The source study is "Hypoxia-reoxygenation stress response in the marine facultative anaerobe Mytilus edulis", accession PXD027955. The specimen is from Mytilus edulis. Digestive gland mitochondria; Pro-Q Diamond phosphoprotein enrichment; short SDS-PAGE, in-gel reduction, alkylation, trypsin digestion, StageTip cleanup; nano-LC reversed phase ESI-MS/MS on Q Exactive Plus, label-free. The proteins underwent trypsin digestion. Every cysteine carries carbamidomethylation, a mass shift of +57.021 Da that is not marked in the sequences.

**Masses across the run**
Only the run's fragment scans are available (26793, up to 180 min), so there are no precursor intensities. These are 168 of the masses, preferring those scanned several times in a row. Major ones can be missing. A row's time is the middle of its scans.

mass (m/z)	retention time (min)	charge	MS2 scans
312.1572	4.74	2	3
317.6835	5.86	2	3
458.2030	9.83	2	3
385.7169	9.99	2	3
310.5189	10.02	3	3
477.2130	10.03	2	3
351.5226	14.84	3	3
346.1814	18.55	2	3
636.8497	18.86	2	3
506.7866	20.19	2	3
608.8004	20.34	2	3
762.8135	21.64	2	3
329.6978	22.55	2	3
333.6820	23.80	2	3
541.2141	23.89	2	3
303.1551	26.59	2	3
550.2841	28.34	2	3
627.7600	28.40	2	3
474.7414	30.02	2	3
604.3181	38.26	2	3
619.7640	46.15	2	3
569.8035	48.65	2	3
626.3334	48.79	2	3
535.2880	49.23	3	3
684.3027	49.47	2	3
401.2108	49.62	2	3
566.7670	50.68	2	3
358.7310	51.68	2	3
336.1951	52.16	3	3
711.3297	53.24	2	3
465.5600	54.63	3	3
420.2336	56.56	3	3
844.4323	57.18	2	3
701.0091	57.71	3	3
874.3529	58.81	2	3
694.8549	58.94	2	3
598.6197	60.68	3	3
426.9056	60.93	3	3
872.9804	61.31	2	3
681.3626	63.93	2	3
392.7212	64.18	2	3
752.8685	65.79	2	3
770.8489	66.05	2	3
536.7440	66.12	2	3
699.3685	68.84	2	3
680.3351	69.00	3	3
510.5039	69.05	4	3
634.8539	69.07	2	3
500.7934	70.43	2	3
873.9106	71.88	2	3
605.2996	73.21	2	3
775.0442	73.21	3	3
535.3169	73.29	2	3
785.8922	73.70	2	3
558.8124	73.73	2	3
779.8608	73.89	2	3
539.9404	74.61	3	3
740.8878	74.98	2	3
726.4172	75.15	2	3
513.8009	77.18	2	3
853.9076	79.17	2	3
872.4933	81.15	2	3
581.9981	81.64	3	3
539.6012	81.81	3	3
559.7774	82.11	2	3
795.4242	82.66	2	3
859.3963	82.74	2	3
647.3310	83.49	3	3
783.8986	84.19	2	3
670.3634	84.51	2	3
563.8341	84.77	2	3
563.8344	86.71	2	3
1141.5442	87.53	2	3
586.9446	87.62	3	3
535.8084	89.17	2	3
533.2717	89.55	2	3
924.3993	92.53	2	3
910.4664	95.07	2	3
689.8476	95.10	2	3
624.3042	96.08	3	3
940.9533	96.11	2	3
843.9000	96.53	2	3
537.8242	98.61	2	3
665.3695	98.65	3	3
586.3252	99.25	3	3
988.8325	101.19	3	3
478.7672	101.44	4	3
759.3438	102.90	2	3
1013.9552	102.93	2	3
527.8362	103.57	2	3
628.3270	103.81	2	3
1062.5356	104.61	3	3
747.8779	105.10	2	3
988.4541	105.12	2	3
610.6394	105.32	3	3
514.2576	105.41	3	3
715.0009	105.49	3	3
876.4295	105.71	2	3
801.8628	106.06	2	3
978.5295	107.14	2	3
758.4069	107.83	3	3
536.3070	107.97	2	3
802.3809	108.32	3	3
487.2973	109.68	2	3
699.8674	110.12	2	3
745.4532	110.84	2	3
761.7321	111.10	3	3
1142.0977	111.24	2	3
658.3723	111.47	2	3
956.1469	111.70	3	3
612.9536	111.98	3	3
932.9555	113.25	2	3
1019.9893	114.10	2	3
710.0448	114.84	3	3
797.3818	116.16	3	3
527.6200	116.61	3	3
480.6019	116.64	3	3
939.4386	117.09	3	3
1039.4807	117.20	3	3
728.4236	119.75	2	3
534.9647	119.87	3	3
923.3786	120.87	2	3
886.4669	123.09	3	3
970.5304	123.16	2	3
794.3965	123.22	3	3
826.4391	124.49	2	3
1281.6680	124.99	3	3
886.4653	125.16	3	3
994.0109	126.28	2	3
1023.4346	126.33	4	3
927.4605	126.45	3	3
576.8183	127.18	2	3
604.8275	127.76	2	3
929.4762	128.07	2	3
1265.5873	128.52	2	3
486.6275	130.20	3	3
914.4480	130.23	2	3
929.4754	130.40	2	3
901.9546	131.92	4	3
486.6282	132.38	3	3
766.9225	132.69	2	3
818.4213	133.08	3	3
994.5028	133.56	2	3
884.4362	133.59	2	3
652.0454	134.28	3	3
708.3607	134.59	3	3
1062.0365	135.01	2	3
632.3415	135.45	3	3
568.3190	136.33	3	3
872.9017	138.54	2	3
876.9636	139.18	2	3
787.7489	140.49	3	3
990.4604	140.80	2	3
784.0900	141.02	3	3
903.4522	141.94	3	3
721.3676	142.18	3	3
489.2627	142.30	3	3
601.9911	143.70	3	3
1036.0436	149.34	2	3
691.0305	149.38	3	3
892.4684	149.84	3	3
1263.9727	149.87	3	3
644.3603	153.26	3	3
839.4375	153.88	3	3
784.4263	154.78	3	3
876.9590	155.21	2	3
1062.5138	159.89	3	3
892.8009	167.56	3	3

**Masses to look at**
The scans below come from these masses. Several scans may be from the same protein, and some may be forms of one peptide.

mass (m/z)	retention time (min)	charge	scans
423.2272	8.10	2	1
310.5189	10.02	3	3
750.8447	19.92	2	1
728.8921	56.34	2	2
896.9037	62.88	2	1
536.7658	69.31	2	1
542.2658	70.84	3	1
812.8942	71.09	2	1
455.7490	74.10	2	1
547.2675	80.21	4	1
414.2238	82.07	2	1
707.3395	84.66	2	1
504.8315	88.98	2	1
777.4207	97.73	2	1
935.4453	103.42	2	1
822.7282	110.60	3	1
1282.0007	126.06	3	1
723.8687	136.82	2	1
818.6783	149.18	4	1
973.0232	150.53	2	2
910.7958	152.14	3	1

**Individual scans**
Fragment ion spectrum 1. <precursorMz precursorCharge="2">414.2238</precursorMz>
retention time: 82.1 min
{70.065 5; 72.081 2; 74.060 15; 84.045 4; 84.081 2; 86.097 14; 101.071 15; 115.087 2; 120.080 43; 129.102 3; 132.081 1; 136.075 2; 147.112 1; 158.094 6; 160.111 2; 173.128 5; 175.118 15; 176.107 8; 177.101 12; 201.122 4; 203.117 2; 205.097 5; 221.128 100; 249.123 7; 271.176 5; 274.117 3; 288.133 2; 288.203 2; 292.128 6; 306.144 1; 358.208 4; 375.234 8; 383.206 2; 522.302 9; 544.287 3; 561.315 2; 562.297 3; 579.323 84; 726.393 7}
Interpreted peaks:
175.118  y1 +R
288.203  y2 +L
375.234  y3 +S
522.302  y4 +F
579.323  y5 +G
726.393  y6 +F
249.123  b2 +TF
306.144  b3 +G
158.094  y1-NH3
271.176  y2-NH3
358.208  y3-NH3
561.315  y5-H2O
562.297  y5-NH3
288.133  b3-H2O
74.060  a1
221.128  a2
173.128  SL-CO internal
177.101  FG-CO internal
201.122  SL internal
205.097  FG internal
274.117  GFS-H2O internal
292.128  GFS internal
86.097  Imm-L/I
120.080  Imm-F
Candidate sequences:
#1 TFGFSLR (confident)

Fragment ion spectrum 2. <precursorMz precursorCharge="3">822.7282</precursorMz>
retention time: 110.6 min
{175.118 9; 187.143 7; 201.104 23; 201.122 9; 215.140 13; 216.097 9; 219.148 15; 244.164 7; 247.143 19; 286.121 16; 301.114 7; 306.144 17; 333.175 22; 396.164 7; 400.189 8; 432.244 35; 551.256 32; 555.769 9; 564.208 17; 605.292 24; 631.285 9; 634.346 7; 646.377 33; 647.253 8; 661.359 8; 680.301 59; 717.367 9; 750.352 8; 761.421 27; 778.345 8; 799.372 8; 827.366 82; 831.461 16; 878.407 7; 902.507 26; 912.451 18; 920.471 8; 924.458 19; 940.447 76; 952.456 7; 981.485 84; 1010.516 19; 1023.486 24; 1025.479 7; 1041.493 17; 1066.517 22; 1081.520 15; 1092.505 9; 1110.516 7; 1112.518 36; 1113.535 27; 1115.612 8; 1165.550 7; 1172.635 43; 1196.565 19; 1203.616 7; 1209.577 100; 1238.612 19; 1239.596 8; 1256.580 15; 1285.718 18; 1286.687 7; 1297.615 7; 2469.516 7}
Interpreted peaks:
333.175  y3 +GEK
432.244  y4 +V
646.377  y6 +TI
924.458  y8 +YD
981.485  y9 +G
1112.518  y10 +M
1209.577  y11 +P
605.292  y11^2+
301.114  b3 +DAN
551.256  b5 +IH
680.301  b6 +E
827.366  b7 +F
940.447  b8 +I
1041.493  b9 +T
1256.580  b11 +SQ
1023.486  b9-H2O
1110.516  b10-H2O
555.769  b10-H2O^2+
799.372  a7
912.451  a8
187.143  IT-CO internal
215.140  IT internal
216.097  SQ internal
286.121  PMG internal
564.208  PMGYD internal
Candidate sequences:
#1 DANIHEFITSQPMGYDTIVGEK via the M+1 peak (confident)

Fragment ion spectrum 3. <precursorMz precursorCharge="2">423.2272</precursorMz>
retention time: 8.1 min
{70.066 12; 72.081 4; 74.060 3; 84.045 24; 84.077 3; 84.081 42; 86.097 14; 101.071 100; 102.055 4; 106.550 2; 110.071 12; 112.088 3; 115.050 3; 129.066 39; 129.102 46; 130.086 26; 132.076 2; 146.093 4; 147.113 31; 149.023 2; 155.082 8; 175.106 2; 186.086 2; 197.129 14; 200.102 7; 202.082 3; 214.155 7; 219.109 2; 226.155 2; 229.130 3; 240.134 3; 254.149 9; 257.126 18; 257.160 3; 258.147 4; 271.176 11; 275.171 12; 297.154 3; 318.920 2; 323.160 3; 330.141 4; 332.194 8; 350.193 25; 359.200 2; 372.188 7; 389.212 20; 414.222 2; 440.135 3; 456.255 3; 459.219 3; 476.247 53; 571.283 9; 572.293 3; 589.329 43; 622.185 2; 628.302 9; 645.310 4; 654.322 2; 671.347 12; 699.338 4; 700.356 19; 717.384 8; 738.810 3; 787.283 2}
Interpreted peaks:
147.113  y1 +K
275.171  y2 +Q
332.194  y3 +G
389.212  y4 +G
476.247  y5 +S
589.329  y6 +L
717.384  y7 +Q
359.200  y7^2+
129.066  b2 +GA
257.126  b3 +Q
571.283  b7
699.338  b8 +Q
129.102  y1-H2O
130.086  y1-NH3
257.160  y2-H2O
258.147  y2-NH3
372.188  y4-NH3
459.219  y5-NH3
572.293  y6-NH3
700.356  y7-NH3
350.193  y7-H2O^2+
101.071  a2
229.130  a3
671.347  a8
414.222  precursor-H2O^2+
115.050  GG internal
186.086  GQ internal
200.102  AQ internal
202.082  SGG internal
330.141  SGGQ internal
84.045  Imm-Q-NH3
84.081  Imm-K-NH3
86.097  Imm-L/I
Candidate sequences:
#1 GAQLSGGQK (confident)

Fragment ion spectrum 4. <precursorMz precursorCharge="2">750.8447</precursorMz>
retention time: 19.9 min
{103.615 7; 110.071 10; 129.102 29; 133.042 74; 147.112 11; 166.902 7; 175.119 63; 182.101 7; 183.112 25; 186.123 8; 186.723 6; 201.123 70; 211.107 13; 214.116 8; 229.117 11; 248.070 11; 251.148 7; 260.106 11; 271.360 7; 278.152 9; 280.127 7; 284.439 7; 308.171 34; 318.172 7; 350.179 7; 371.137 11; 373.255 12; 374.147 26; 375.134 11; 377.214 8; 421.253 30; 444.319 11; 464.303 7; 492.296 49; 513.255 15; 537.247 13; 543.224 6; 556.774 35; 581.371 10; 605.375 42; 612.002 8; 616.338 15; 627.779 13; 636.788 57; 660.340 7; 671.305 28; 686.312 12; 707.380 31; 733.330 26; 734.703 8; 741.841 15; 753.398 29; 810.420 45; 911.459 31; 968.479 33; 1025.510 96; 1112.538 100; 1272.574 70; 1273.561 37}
Interpreted peaks:
175.119  y1 +R
373.255  y3 +VV
616.338  y5 +NE
753.398  y6 +H
810.420  y7 +G
911.459  y8 +T
968.479  y9 +G
1025.510  y10 +G
513.255  y10^2+
1112.538  y11 +S
556.774  y11^2+
1272.574  y12 +C
636.788  y12^2+
229.117  b2 +EV
627.779  y12-H2O^2+
211.107  b2-H2O
371.137  b3-H2O
201.123  a2
741.841  precursor-H2O^2+
248.070  CS internal
260.106  VC internal
110.071  Imm-H
133.042  Imm-C(cam)
Candidate sequences:
#1 EVCSGGTGHNEVVR (confident)

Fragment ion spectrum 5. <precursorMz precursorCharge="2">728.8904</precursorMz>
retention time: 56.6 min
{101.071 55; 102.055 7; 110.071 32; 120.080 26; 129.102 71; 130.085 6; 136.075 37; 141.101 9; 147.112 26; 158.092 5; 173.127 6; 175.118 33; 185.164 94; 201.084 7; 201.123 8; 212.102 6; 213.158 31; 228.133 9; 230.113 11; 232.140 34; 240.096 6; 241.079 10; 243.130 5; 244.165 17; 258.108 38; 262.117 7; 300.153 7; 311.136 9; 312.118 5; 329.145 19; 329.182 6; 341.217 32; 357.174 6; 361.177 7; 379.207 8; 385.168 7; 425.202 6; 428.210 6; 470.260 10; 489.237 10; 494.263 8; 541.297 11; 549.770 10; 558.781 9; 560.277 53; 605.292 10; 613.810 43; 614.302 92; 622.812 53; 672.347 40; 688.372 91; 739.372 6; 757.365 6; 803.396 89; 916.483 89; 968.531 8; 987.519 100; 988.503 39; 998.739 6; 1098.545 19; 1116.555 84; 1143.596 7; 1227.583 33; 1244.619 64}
Interpreted peaks:
175.118  y1 +R
232.140  y2 +G
361.177  y3 +E
489.237  y4 +Q
560.277  y5 +A
688.372  y6 +K
803.396  y7 +D
916.483  y8 +L
987.519  y9 +A
494.263  y9^2+
1116.555  y10 +E
558.781  y10^2+
1244.619  y11 +Q
622.812  y11^2+
672.347  y12^2+ +V
213.158  b2 +LV
341.217  b3 +Q
470.260  b4 +E
541.297  b5 +A
968.531  b9
158.092  y1-NH3
1098.545  y10-H2O
1227.583  y11-NH3
613.810  y11-H2O^2+
614.302  y11-NH3^2+
185.164  a2
201.084  EA internal
228.133  VQ internal
230.113  QE-CO internal
240.096  QE-H2O internal
258.108  QE internal
300.153  ALD internal
311.136  QEA-H2O internal
329.145  QEA internal
357.174  VQE internal
428.210  VQEA internal
101.071  Imm-Q
102.055  Imm-E
Candidate sequences:
#1 LVQEALDKAQEGR (confident)

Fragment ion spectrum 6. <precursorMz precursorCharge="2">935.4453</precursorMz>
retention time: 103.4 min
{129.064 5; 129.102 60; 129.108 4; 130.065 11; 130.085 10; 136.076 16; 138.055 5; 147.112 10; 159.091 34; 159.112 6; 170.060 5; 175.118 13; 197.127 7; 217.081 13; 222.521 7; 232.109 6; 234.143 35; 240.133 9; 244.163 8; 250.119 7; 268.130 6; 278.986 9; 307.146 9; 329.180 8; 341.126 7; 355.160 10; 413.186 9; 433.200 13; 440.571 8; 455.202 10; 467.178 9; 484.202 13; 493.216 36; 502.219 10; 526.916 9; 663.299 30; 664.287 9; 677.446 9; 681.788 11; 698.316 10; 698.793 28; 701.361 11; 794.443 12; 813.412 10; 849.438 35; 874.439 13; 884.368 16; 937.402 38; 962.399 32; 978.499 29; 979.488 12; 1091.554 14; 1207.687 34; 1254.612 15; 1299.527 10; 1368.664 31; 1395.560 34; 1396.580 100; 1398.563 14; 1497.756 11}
Interpreted peaks:
147.112  y1 +K
234.143  y2 +S
849.438  y7
978.499  y8 +E
1091.554  y9 +L
1254.612  y10 +Y
1368.664  y11 +N
813.412  y13^2+ +KE
502.219  b4
698.316  b11^2+
129.102  y1-H2O
130.085  y1-NH3
355.160  b3-H2O
484.202  b4-H2O
217.081  a2
329.180  QIS internal
136.076  Imm-Y
159.091  Imm-W
Candidate sequences:
#1 DEKENYLESWTQISK (confident)

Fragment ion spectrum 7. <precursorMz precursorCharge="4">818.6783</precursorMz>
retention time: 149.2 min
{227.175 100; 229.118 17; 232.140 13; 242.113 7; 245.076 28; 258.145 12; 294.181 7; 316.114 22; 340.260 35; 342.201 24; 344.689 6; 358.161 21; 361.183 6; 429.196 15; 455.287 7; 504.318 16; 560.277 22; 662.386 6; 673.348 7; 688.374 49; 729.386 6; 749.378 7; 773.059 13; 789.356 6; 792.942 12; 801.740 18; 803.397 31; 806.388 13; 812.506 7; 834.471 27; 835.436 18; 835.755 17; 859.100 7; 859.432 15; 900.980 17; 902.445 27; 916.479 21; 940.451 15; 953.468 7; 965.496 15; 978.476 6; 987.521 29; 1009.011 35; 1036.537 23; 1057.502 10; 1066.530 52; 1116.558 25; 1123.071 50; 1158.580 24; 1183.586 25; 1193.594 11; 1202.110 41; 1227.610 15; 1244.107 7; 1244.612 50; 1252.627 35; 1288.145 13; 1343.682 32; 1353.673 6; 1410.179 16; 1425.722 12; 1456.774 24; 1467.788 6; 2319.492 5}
Against scan 5, this peptide measures about 1814.92 Da heavier. The peaks in common include that scan's y3, y5, y6, y7, y8, y9, y10 and y11.
Interpreted peaks:
232.140  y2 +GR
361.183  y3 +E
560.277  y5 +AQ
688.374  y6 +K
344.689  y6^2+
803.397  y7 +D
916.479  y8 +L
987.521  y9 +A
1116.558  y10 +E
1244.612  y11 +Q
1343.682  y12 +V
1456.774  y13 +L
792.942  y14^2+ +K
900.980  y16^2+ +SE
965.496  y17^2+ +E
1009.011  y18^2+ +S
1066.530  y19^2+ +D
1123.071  y20^2+ +L
1158.580  y21^2+ +A
1202.110  y22^2+ +S
801.740  y22^3+
1252.627  y23^2+ +T
1288.145  y24^2+ +A
859.100  y24^3+
1410.179  y26^2+ +DE
940.451  y26^3+
227.175  b2 +IL
340.260  b3 +L
1227.610  y11-NH3
1057.502  y19-H2O^2+
1193.594  y22-NH3^2+
1244.107  y23-NH3^2+
229.118  LD internal
245.076  DE internal
258.145  EK internal
316.114  DEA internal
342.201  LLD internal
358.161  LDE internal
429.196  LDEA internal
455.287  LLLD internal
859.432  y24^3+ M+1
Candidate sequences:
#1 ILLLDEATSALDSESEKLVQEALDKAQEGR (confident)

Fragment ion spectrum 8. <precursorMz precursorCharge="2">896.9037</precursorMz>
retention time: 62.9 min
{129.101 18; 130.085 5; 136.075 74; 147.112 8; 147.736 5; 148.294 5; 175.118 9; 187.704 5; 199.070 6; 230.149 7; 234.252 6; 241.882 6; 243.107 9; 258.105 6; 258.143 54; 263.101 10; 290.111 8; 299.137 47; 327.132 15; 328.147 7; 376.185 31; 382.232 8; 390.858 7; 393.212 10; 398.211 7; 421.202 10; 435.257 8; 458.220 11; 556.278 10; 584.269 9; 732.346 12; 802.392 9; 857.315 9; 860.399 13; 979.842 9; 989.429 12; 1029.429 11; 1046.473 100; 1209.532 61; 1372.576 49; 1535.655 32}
Interpreted peaks:
147.112  y1 +K
732.346  y6
860.399  y7 +Q
1046.473  y9 +GE
1209.532  y10 +Y
1372.576  y11 +Y
1535.655  y12 +Y
258.143  b3 +SGI
421.202  b4 +Y
584.269  b5 +Y
129.101  y1-H2O
130.085  y1-NH3
458.220  y4-NH3
1029.429  y9-NH3
230.149  a3
393.212  a4
258.105  EQ internal
299.137  YY-CO internal
327.132  YY internal
136.075  Imm-Y
Candidate sequences:
#1 SGIYYYGEQQEQEAK (confident)

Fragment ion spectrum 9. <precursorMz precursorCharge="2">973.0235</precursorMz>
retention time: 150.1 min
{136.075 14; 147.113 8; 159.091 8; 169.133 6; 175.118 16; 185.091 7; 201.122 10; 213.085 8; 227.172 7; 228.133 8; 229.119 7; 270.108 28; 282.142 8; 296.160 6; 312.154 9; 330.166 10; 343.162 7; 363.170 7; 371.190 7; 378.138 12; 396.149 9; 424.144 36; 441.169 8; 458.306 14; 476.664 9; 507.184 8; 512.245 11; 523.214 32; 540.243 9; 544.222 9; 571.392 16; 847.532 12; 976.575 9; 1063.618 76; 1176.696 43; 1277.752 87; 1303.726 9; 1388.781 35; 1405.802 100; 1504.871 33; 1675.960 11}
Interpreted peaks:
175.118  y1 +R
458.306  y4 +GII
571.392  y5 +L
847.532  y7 +YI
976.575  y8 +E
1063.618  y9 +S
1176.696  y10 +L
1277.752  y11 +T
1405.802  y12 +Q
1504.871  y13 +V
1675.960  y15 +GN
270.108  b3 +GPD
441.169  b5 +GN
540.243  b6 +V
1388.781  y12-NH3
424.144  b5-NH3
523.214  b6-NH3
512.245  a6
185.091  PD-CO internal
201.122  LS internal
213.085  PD internal
228.133  VQ internal
312.154  LSE-H2O internal
330.166  LSE internal
136.075  Imm-Y
Candidate sequences:
#1 GPDGNVQTLSEYILGIIR (confident)

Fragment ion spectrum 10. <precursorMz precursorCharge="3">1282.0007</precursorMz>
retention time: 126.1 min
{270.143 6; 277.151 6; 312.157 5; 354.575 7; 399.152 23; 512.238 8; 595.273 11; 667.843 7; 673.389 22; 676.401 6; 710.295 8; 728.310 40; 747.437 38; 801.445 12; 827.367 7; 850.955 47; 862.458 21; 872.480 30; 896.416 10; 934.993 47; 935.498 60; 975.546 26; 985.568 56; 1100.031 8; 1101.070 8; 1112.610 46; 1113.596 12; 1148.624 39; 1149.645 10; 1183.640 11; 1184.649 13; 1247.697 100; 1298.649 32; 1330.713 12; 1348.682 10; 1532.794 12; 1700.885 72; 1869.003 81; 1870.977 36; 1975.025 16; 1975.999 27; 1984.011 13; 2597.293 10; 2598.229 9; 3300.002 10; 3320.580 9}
Interpreted peaks: no assignments
Candidate sequences: no peptide assigned
Seems to contain ions of: KGSITSVQAIYVPADDLTDPAPATTFAHLDATTVLSR, 3+, precursor 1281.67. Ions: b7 673.389, y6 676.401, y7 747.437, b8 801.445, y8 862.458, b9 872.480, y9 975.546, b10 985.568, y10 1112.610, b11 1148.624, y11 1183.640, b12 1247.697, y12 1330.713, y19 1984.011

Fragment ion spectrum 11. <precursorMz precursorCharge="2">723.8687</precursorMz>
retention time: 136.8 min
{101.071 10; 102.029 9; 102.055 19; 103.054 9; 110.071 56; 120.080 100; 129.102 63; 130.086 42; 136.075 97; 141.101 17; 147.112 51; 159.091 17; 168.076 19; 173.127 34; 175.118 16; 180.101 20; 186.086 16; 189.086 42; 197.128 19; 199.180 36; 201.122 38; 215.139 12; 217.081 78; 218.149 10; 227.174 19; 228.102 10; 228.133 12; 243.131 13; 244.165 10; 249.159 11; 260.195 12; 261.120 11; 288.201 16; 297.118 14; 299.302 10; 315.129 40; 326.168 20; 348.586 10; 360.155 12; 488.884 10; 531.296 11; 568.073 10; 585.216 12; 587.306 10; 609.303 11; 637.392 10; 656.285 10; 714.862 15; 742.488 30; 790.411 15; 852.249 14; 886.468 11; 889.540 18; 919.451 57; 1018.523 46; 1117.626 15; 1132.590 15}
Interpreted peaks:
175.118  y1 +R
288.201  y2 +L
790.411  y6
919.451  y7 +E
1018.523  y8 +V
186.086  b2 +QG
315.129  b3 +E
168.076  b2-H2O
297.118  b3-H2O
101.071  a1
714.862  precursor-NH3^2+
102.055  Imm-E
Candidate sequences:
#1 QGEIVEMLEELR via the M+1 peak (confident)

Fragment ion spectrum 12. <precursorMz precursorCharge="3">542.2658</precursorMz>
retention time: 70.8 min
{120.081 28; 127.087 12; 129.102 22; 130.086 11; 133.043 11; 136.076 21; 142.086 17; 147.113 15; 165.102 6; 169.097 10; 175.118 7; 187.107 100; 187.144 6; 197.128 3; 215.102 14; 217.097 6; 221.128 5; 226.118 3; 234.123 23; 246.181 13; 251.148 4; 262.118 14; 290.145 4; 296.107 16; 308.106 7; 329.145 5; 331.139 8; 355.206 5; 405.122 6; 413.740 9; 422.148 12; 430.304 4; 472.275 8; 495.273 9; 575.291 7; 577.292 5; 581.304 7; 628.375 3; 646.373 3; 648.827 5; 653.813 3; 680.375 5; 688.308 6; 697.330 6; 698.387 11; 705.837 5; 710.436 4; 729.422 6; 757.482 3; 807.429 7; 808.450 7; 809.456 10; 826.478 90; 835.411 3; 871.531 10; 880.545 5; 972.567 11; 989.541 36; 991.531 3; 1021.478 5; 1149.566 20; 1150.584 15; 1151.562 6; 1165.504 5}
Interpreted peaks:
147.113  y1 +K
246.181  y2 +V
472.275  y4 +PE
628.375  y5 +R
729.422  y6 +T
826.478  y7 +P
413.740  y7^2+
989.541  y8 +Y
495.273  y8^2+
1149.566  y9 +C
575.291  y9^2+
648.827  y10^2+ +F
705.837  y11^2+ +N
215.102  b2 +DV
329.145  b3 +N
129.102  y1-H2O
130.086  y1-NH3
809.456  y7-NH3
697.330  y11-NH3^2+
187.107  a2
234.123  NF-CO internal
262.118  NF internal
308.106  FC internal
355.206  PTR internal
422.148  NFC internal
581.304  PTRPE internal
680.375  PTRPEV internal
120.081  Imm-F
133.043  Imm-C(cam)
136.076  Imm-Y
Candidate sequences:
#1 DVNFCYPTRPEVK (confident)

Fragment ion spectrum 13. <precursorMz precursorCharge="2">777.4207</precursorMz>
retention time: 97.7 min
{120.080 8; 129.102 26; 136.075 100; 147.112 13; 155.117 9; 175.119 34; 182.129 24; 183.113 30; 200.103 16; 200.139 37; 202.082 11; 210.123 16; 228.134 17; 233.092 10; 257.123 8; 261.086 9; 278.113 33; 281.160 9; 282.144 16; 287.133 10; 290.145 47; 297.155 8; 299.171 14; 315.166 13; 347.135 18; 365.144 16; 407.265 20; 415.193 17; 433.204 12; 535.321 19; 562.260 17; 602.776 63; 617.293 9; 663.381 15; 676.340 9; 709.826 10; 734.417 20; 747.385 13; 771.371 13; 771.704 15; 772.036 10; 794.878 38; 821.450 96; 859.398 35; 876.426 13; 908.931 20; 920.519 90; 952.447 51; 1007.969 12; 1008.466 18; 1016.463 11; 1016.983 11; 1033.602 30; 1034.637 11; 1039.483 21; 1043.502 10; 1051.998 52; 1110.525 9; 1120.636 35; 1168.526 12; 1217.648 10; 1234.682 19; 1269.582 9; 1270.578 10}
Interpreted peaks:
147.112  y1 +K
407.265  y3 +FI
535.321  y4 +Q
663.381  y5 +Q
734.417  y6 +A
821.450  y7 +S
920.519  y8 +V
1033.602  y9 +L
1120.636  y10 +S
1234.682  y11 +N
1217.648  y11-NH3
617.293  b6-NH3
129.102  a2
287.133  SAQ internal
297.155  NSL-H2O internal
315.166  NSL internal
347.135  YNS-H2O internal
365.144  YNS internal
415.193  SAQQ internal
120.080  Imm-F
136.075  Imm-Y
Candidate sequences:
#1 GVYNSLVSAQQFIK (confident)

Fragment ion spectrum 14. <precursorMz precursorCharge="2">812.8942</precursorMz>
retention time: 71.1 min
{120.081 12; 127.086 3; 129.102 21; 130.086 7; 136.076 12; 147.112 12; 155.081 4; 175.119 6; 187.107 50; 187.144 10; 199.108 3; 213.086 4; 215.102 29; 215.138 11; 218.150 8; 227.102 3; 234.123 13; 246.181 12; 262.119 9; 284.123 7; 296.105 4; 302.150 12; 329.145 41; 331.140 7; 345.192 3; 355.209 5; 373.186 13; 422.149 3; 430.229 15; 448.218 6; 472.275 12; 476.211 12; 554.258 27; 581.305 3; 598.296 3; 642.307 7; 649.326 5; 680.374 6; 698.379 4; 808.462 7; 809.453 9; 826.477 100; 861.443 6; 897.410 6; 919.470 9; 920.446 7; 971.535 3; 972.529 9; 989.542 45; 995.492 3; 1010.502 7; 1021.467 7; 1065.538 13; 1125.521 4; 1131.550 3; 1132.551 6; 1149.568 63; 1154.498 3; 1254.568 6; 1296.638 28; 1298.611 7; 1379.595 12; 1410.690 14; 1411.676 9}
The same neutral mass as scan 12, at another charge and at about the same time. The peaks in common include scan 12's b2, b3, y1, y2, y4, y7, y8 and y9.
Interpreted peaks:
147.112  y1 +K
246.181  y2 +V
472.275  y4 +PE
826.477  y7 +PTR
989.542  y8 +Y
1149.568  y9 +C
1296.638  y10 +F
1410.690  y11 +N
215.102  b2 +DV
329.145  b3 +N
476.211  b4 +F
1379.595  b11
129.102  y1-H2O
130.086  y1-NH3
808.462  y7-H2O
809.453  y7-NH3
971.535  y8-H2O
1131.550  y9-H2O
1132.551  y9-NH3
187.107  a2
448.218  a4
199.108  PT internal
227.102  PE internal
234.123  NF-CO internal
262.119  NF internal
355.209  PTR internal
422.149  NFC internal
581.305  PTRPE internal
680.374  PTRPEV internal
120.081  Imm-F
136.076  Imm-Y
Candidate sequences:
#1 DVNFCYPTRPEVK (confident)

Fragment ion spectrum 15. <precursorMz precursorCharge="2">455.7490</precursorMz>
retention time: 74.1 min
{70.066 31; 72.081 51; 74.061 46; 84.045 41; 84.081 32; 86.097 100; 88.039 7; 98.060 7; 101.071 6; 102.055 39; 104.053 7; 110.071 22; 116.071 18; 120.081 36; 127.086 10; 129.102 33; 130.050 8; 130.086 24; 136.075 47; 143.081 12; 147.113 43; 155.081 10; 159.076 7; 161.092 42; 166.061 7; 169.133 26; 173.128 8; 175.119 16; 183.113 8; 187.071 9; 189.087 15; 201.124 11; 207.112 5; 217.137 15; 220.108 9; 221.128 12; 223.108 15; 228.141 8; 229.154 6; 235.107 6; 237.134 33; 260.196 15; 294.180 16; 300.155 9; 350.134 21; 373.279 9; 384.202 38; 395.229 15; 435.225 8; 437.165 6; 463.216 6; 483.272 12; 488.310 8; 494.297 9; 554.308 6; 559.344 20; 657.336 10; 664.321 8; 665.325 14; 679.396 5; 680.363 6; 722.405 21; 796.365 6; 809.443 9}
Interpreted peaks:
147.113  y1 +K
260.196  y2 +L
373.279  y3 +I
488.310  y4 +D
559.344  y5 +A
722.405  y6 +Y
809.443  y7 +S
189.087  b2 +TS
129.102  y1-H2O
130.086  y1-NH3
74.061  a1
161.092  a2
300.155  ADI internal
350.134  YAD internal
437.165  SYAD internal
463.216  YADI internal
84.081  Imm-K-NH3
86.097  Imm-L/I
88.039  Imm-D
136.075  Imm-Y
Candidate sequences:
#1 TSYADILK (confident)
Likely also present: VHFVAEGEVTFK, 3+, precursor 454.91. Ions: b2 237.134, y2 294.180, b3 384.202, y3 395.229, b4 483.272, y4 494.297, b5 554.308, y6 680.363

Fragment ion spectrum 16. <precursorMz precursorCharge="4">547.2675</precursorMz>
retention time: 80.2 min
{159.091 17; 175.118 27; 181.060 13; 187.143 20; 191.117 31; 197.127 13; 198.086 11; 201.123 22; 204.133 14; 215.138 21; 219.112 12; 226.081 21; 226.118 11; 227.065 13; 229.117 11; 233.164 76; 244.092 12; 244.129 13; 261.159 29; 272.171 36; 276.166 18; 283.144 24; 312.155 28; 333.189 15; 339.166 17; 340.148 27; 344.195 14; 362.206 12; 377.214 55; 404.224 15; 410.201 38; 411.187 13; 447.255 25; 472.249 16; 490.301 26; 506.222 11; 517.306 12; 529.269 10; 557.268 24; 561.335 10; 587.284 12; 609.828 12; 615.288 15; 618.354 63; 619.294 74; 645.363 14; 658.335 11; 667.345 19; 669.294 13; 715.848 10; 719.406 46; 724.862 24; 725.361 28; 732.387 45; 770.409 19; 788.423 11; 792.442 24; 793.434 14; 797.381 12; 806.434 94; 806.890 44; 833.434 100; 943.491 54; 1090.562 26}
Interpreted peaks:
175.118  y1 +R
276.166  y2 +T
377.214  y3 +T
490.301  y4 +L
561.335  y5 +A
618.354  y6 +G
719.406  y7 +T
806.434  y8 +S
943.491  y9 +H
472.249  y9^2+
1090.562  y10 +F
609.828  y11^2+ +K
667.345  y12^2+ +D
724.862  y13^2+ +D
244.092  b2 +QD
788.423  y8-H2O
658.335  y12-H2O^2+
715.848  y13-H2O^2+
797.381  y14-H2O^2+
226.081  b2-H2O
227.065  b2-NH3
339.166  b3-H2O
340.148  b3-NH3
410.201  b4-H2O
411.187  b4-NH3
557.268  b5-H2O
187.143  LT-CO internal
191.117  AF-CO internal
197.127  LT-H2O internal
201.123  DI-CO internal
215.138  LT internal
219.112  AF internal
229.117  DI internal
244.129  DK internal
506.222  DDKF internal
725.361  y13^2+ M+1
Candidate sequences:
#1 QDIAFYDDKFHSTGALTTR (confident)

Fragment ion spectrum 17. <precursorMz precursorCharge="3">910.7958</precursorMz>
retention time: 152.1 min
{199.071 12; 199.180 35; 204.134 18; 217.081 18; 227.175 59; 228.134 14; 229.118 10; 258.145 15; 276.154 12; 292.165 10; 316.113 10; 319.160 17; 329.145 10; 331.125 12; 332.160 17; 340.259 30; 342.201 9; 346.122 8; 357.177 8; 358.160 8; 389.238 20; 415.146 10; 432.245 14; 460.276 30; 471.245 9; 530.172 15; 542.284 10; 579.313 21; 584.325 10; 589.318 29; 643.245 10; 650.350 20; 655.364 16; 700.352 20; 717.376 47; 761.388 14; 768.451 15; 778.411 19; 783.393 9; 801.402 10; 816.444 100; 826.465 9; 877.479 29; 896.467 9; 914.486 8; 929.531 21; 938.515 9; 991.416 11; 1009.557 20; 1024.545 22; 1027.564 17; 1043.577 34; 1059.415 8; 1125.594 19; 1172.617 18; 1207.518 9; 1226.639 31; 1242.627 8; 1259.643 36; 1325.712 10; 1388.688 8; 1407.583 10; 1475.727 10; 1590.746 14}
Interpreted peaks:
276.154  y2 +EK
389.238  y3 +L
460.276  y4 +A
589.318  y5 +E
717.376  y6 +Q
816.444  y7 +V
929.531  y8 +I
1043.577  y9 +N
1172.617  y10 +E
1259.643  y11 +S
1388.688  y12 +E
1475.727  y13 +S
1590.746  y14 +D
227.175  b2 +IL
340.259  b3 +L
768.451  b7
1027.564  b10 +TSA
258.145  y2-H2O
700.352  y6-NH3
1242.627  y11-NH3
938.515  b9-H2O
1009.557  b10-H2O
199.180  a2
199.071  SE-H2O internal
217.081  SE internal
228.134  NI internal
229.118  LD internal
316.113  DEA internal
329.145  QEA internal
331.125  SEN internal
342.201  LLD internal
346.122  ESE internal
357.177  ENI internal
358.160  LDE internal
471.245  LLDE internal
Candidate sequences:
#1 ILLLDEATSALDSESENIVQEALEK (probable)

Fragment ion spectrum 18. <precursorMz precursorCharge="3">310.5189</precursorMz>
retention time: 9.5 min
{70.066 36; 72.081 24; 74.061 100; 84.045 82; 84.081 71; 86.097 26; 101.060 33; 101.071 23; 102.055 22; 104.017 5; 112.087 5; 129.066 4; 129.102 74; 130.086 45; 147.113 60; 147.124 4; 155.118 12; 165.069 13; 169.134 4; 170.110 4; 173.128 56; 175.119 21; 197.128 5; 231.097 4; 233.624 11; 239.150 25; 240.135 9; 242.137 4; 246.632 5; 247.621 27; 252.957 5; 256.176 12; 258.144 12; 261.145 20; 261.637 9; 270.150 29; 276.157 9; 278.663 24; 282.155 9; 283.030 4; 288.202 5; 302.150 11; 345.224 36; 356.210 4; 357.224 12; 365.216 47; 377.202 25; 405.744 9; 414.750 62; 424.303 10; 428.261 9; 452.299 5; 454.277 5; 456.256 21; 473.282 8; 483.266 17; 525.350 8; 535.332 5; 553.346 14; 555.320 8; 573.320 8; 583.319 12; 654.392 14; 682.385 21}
Interpreted peaks:
147.113  y1 +K
74.061  y1^2+
276.157  y2 +E
573.320  y5 +TPV
357.224  b3 +RLS
555.320  b5 +TP
654.392  b6 +V
129.102  y1-H2O
130.086  y1-NH3
258.144  y2-H2O
170.110  b3-H2O^2+
70.066  Imm-P
72.081  Imm-V
84.045  Imm-E-H2O
84.081  Imm-K-NH3
86.097  Imm-L/I
102.055  Imm-E
112.087  Imm-R-NH3
Candidate sequences:
#1 RLSTPVEK (probable)

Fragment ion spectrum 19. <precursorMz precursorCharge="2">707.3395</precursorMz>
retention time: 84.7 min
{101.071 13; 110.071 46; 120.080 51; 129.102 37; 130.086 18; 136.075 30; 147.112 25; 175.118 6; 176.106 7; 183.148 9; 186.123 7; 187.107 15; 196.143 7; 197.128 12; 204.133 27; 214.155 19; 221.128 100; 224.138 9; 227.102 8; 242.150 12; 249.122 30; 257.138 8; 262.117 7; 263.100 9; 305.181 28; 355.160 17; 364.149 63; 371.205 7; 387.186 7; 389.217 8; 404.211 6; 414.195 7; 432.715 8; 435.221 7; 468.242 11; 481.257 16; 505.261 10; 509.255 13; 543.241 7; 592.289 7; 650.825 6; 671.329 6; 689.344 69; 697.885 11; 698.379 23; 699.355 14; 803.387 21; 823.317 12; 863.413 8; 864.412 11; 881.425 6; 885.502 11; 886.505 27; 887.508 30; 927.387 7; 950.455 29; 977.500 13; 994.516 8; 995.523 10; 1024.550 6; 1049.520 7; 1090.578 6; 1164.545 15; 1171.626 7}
Interpreted peaks:
147.112  y1 +K
404.211  y3 +QE
505.261  y4 +T
592.289  y5 +S
689.344  y6 +P
803.387  y7 +N
950.455  y8 +F
1049.520  y9 +V
1164.545  y10 +D
249.122  b2 +TF
364.149  b3 +D
129.102  y1-H2O
130.086  y1-NH3
387.186  y3-NH3
671.329  y6-H2O
221.128  a2
262.117  FN internal
263.100  FD internal
414.195  PSTQ internal
543.241  PSTQE internal
101.071  Imm-Q
120.080  Imm-F
Candidate sequences:
#1 TFDVFNPSTQEK via the M+1 peak (confident)

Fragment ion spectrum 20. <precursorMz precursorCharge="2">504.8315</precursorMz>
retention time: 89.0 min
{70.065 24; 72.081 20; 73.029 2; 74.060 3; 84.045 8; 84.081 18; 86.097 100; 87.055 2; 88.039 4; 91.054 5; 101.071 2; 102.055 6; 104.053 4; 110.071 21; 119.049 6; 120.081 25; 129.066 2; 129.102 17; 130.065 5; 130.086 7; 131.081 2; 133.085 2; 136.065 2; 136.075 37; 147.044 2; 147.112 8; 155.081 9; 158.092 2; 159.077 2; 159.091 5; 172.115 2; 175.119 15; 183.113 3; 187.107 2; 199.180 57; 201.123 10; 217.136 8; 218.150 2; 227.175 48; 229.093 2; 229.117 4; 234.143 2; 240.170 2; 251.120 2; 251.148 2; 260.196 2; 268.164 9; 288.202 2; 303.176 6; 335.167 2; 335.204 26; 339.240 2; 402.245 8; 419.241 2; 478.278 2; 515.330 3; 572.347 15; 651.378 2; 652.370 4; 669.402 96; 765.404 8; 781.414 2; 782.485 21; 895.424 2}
Interpreted peaks:
175.119  y1 +R
303.176  y3 +GA
402.245  y4 +V
515.330  y5 +I
572.347  y6 +G
669.402  y7 +P
335.204  y7^2+
782.485  y8 +I
227.175  b2 +II
158.092  y1-NH3
652.370  y7-NH3
199.180  a2
101.071  GA-CO internal
129.066  GA internal
155.081  PG internal
268.164  IPG internal
70.065  Imm-P
72.081  Imm-V
86.097  Imm-L/I
Candidate sequences:
#1 IIIPGIVGAR (confident)

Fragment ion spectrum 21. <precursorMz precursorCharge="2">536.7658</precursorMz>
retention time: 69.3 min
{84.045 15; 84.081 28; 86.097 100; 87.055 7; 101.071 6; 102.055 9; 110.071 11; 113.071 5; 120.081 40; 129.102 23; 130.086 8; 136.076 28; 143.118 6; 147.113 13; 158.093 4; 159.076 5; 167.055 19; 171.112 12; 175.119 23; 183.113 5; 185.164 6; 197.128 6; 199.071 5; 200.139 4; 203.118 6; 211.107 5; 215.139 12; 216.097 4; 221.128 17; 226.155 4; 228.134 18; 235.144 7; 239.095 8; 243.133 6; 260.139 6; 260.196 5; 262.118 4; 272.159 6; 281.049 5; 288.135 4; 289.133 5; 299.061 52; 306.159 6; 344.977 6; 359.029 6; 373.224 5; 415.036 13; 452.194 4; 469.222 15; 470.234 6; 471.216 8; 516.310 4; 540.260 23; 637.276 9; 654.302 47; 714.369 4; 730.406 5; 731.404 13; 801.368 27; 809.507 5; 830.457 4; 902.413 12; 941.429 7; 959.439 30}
Interpreted peaks:
175.119  y1 +R
306.159  y2 +M
469.222  y3 +Y
540.260  y4 +A
654.302  y5 +N
801.368  y6 +F
902.413  y7 +T
959.439  y8 +G
171.112  b2 +LG
272.159  b3 +T
158.093  y1-NH3
289.133  y2-NH3
452.194  y3-NH3
262.118  y4-NH3^2+
637.276  y5-NH3
941.429  y8-H2O
471.216  y8-H2O^2+
143.118  a2
159.076  GT internal
86.097  Imm-L/I
87.055  Imm-N
120.081  Imm-F
136.076  Imm-Y
Candidate sequences:
#1 LGTFNAYMR (confident)

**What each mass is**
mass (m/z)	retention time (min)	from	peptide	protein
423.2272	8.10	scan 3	GAQLSGGQK	ABCB1 (A0A8S3SN35)
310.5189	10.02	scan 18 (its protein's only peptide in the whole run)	RLSTPVEK	SEFIR domain-containing protein (A0A8S3QK44) (rests on one peptide)
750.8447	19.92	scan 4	EVCSGGTGHNEVVR	Mitochondrial peptide methionine sulfoxide reductase (A0A8S3T327)
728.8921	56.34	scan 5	LVQEALDKAQEGR	ABCB1 (A0A8S3SN35)
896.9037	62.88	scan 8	SGIYYYGEQQEQEAK	Mitochondrial peptide methionine sulfoxide reductase (A0A8S3T327)
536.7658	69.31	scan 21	LGTFNAYMR	ABCB1 (A0A8S3SN35)
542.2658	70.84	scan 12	DVNFCYPTRPEVK	ABCB1 (A0A8S3SN35)
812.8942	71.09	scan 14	DVNFCYPTRPEVK	ABCB1 (A0A8S3SN35)
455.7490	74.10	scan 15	TSYADILK	Mitochondrial peptide methionine sulfoxide reductase (A0A8S3T327)
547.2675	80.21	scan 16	QDIAFYDDKFHSTGALTTR	ABCB1 (A0A8S3SN35)
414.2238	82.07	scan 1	TFGFSLR	Letm1 RBD domain-containing protein (A0A8S3TZA9)
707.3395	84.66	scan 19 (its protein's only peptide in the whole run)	TFDVFNPSTQEK via the M+1 peak	Succinate-semialdehyde dehydrogenase (A0A8S3VKT0) (rests on one peptide)
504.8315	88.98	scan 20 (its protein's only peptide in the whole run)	IIIPGIVGAR	Sulfite oxidase (A0A8S3SE39) (rests on one peptide)
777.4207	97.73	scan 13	GVYNSLVSAQQFIK	ABCB1 (A0A8S3SN35)
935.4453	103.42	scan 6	DEKENYLESWTQISK	Letm1 RBD domain-containing protein (A0A8S3TZA9)
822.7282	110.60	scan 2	DANIHEFITSQPMGYDTIVGEK via the M+1 peak	ABCB1 (A0A8S3SN35)
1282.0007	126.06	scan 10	unknown	-
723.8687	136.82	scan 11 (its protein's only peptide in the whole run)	QGEIVEMLEELR via the M+1 peak	Sulfite oxidase (A0A8S3SE39) (rests on one peptide)
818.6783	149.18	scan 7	ILLLDEATSALDSESEKLVQEALDKAQEGR	ABCB1 (A0A8S3SN35)
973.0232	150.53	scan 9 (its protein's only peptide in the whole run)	GPDGNVQTLSEYILGIIR	Uncharacterized protein (A0A8S3V7I6) (rests on one peptide)
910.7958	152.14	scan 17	ILLLDEATSALDSESENIVQEALEK	ABCB1 (A0A8S3SN35)

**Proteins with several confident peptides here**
- Scans 1 and 6: 2 peptides of Letm1 RBD domain-containing protein (MEDL_48394, A0A8S3TZA9). These scans cover residues 242-248 and 296-310 of its 594 residues.
- Scans 2, 3, 5, 7, 12, 13, 14, 16, 17 and 21: 9 peptides of ABCB1 (MEDL_34698, A0A8S3SN35). These scans cover residues 343-351, 366-390, 615-642, 864-876, 975-996, 1020-1049 and 1089-1102 of its 1102 residues.
- Scans 4, 8 and 15: 3 peptides of Mitochondrial peptide methionine sulfoxide reductase (MEDL_38903, A0A8S3T327). These scans cover residues 132-145, 153-160 and 184-198 of its 269 residues.
- Scans 11 and 20: 2 peptides of Sulfite oxidase (MEDL_32307, A0A8S3SE39). These scans cover residues 186-197 and 409-418 of its 591 residues.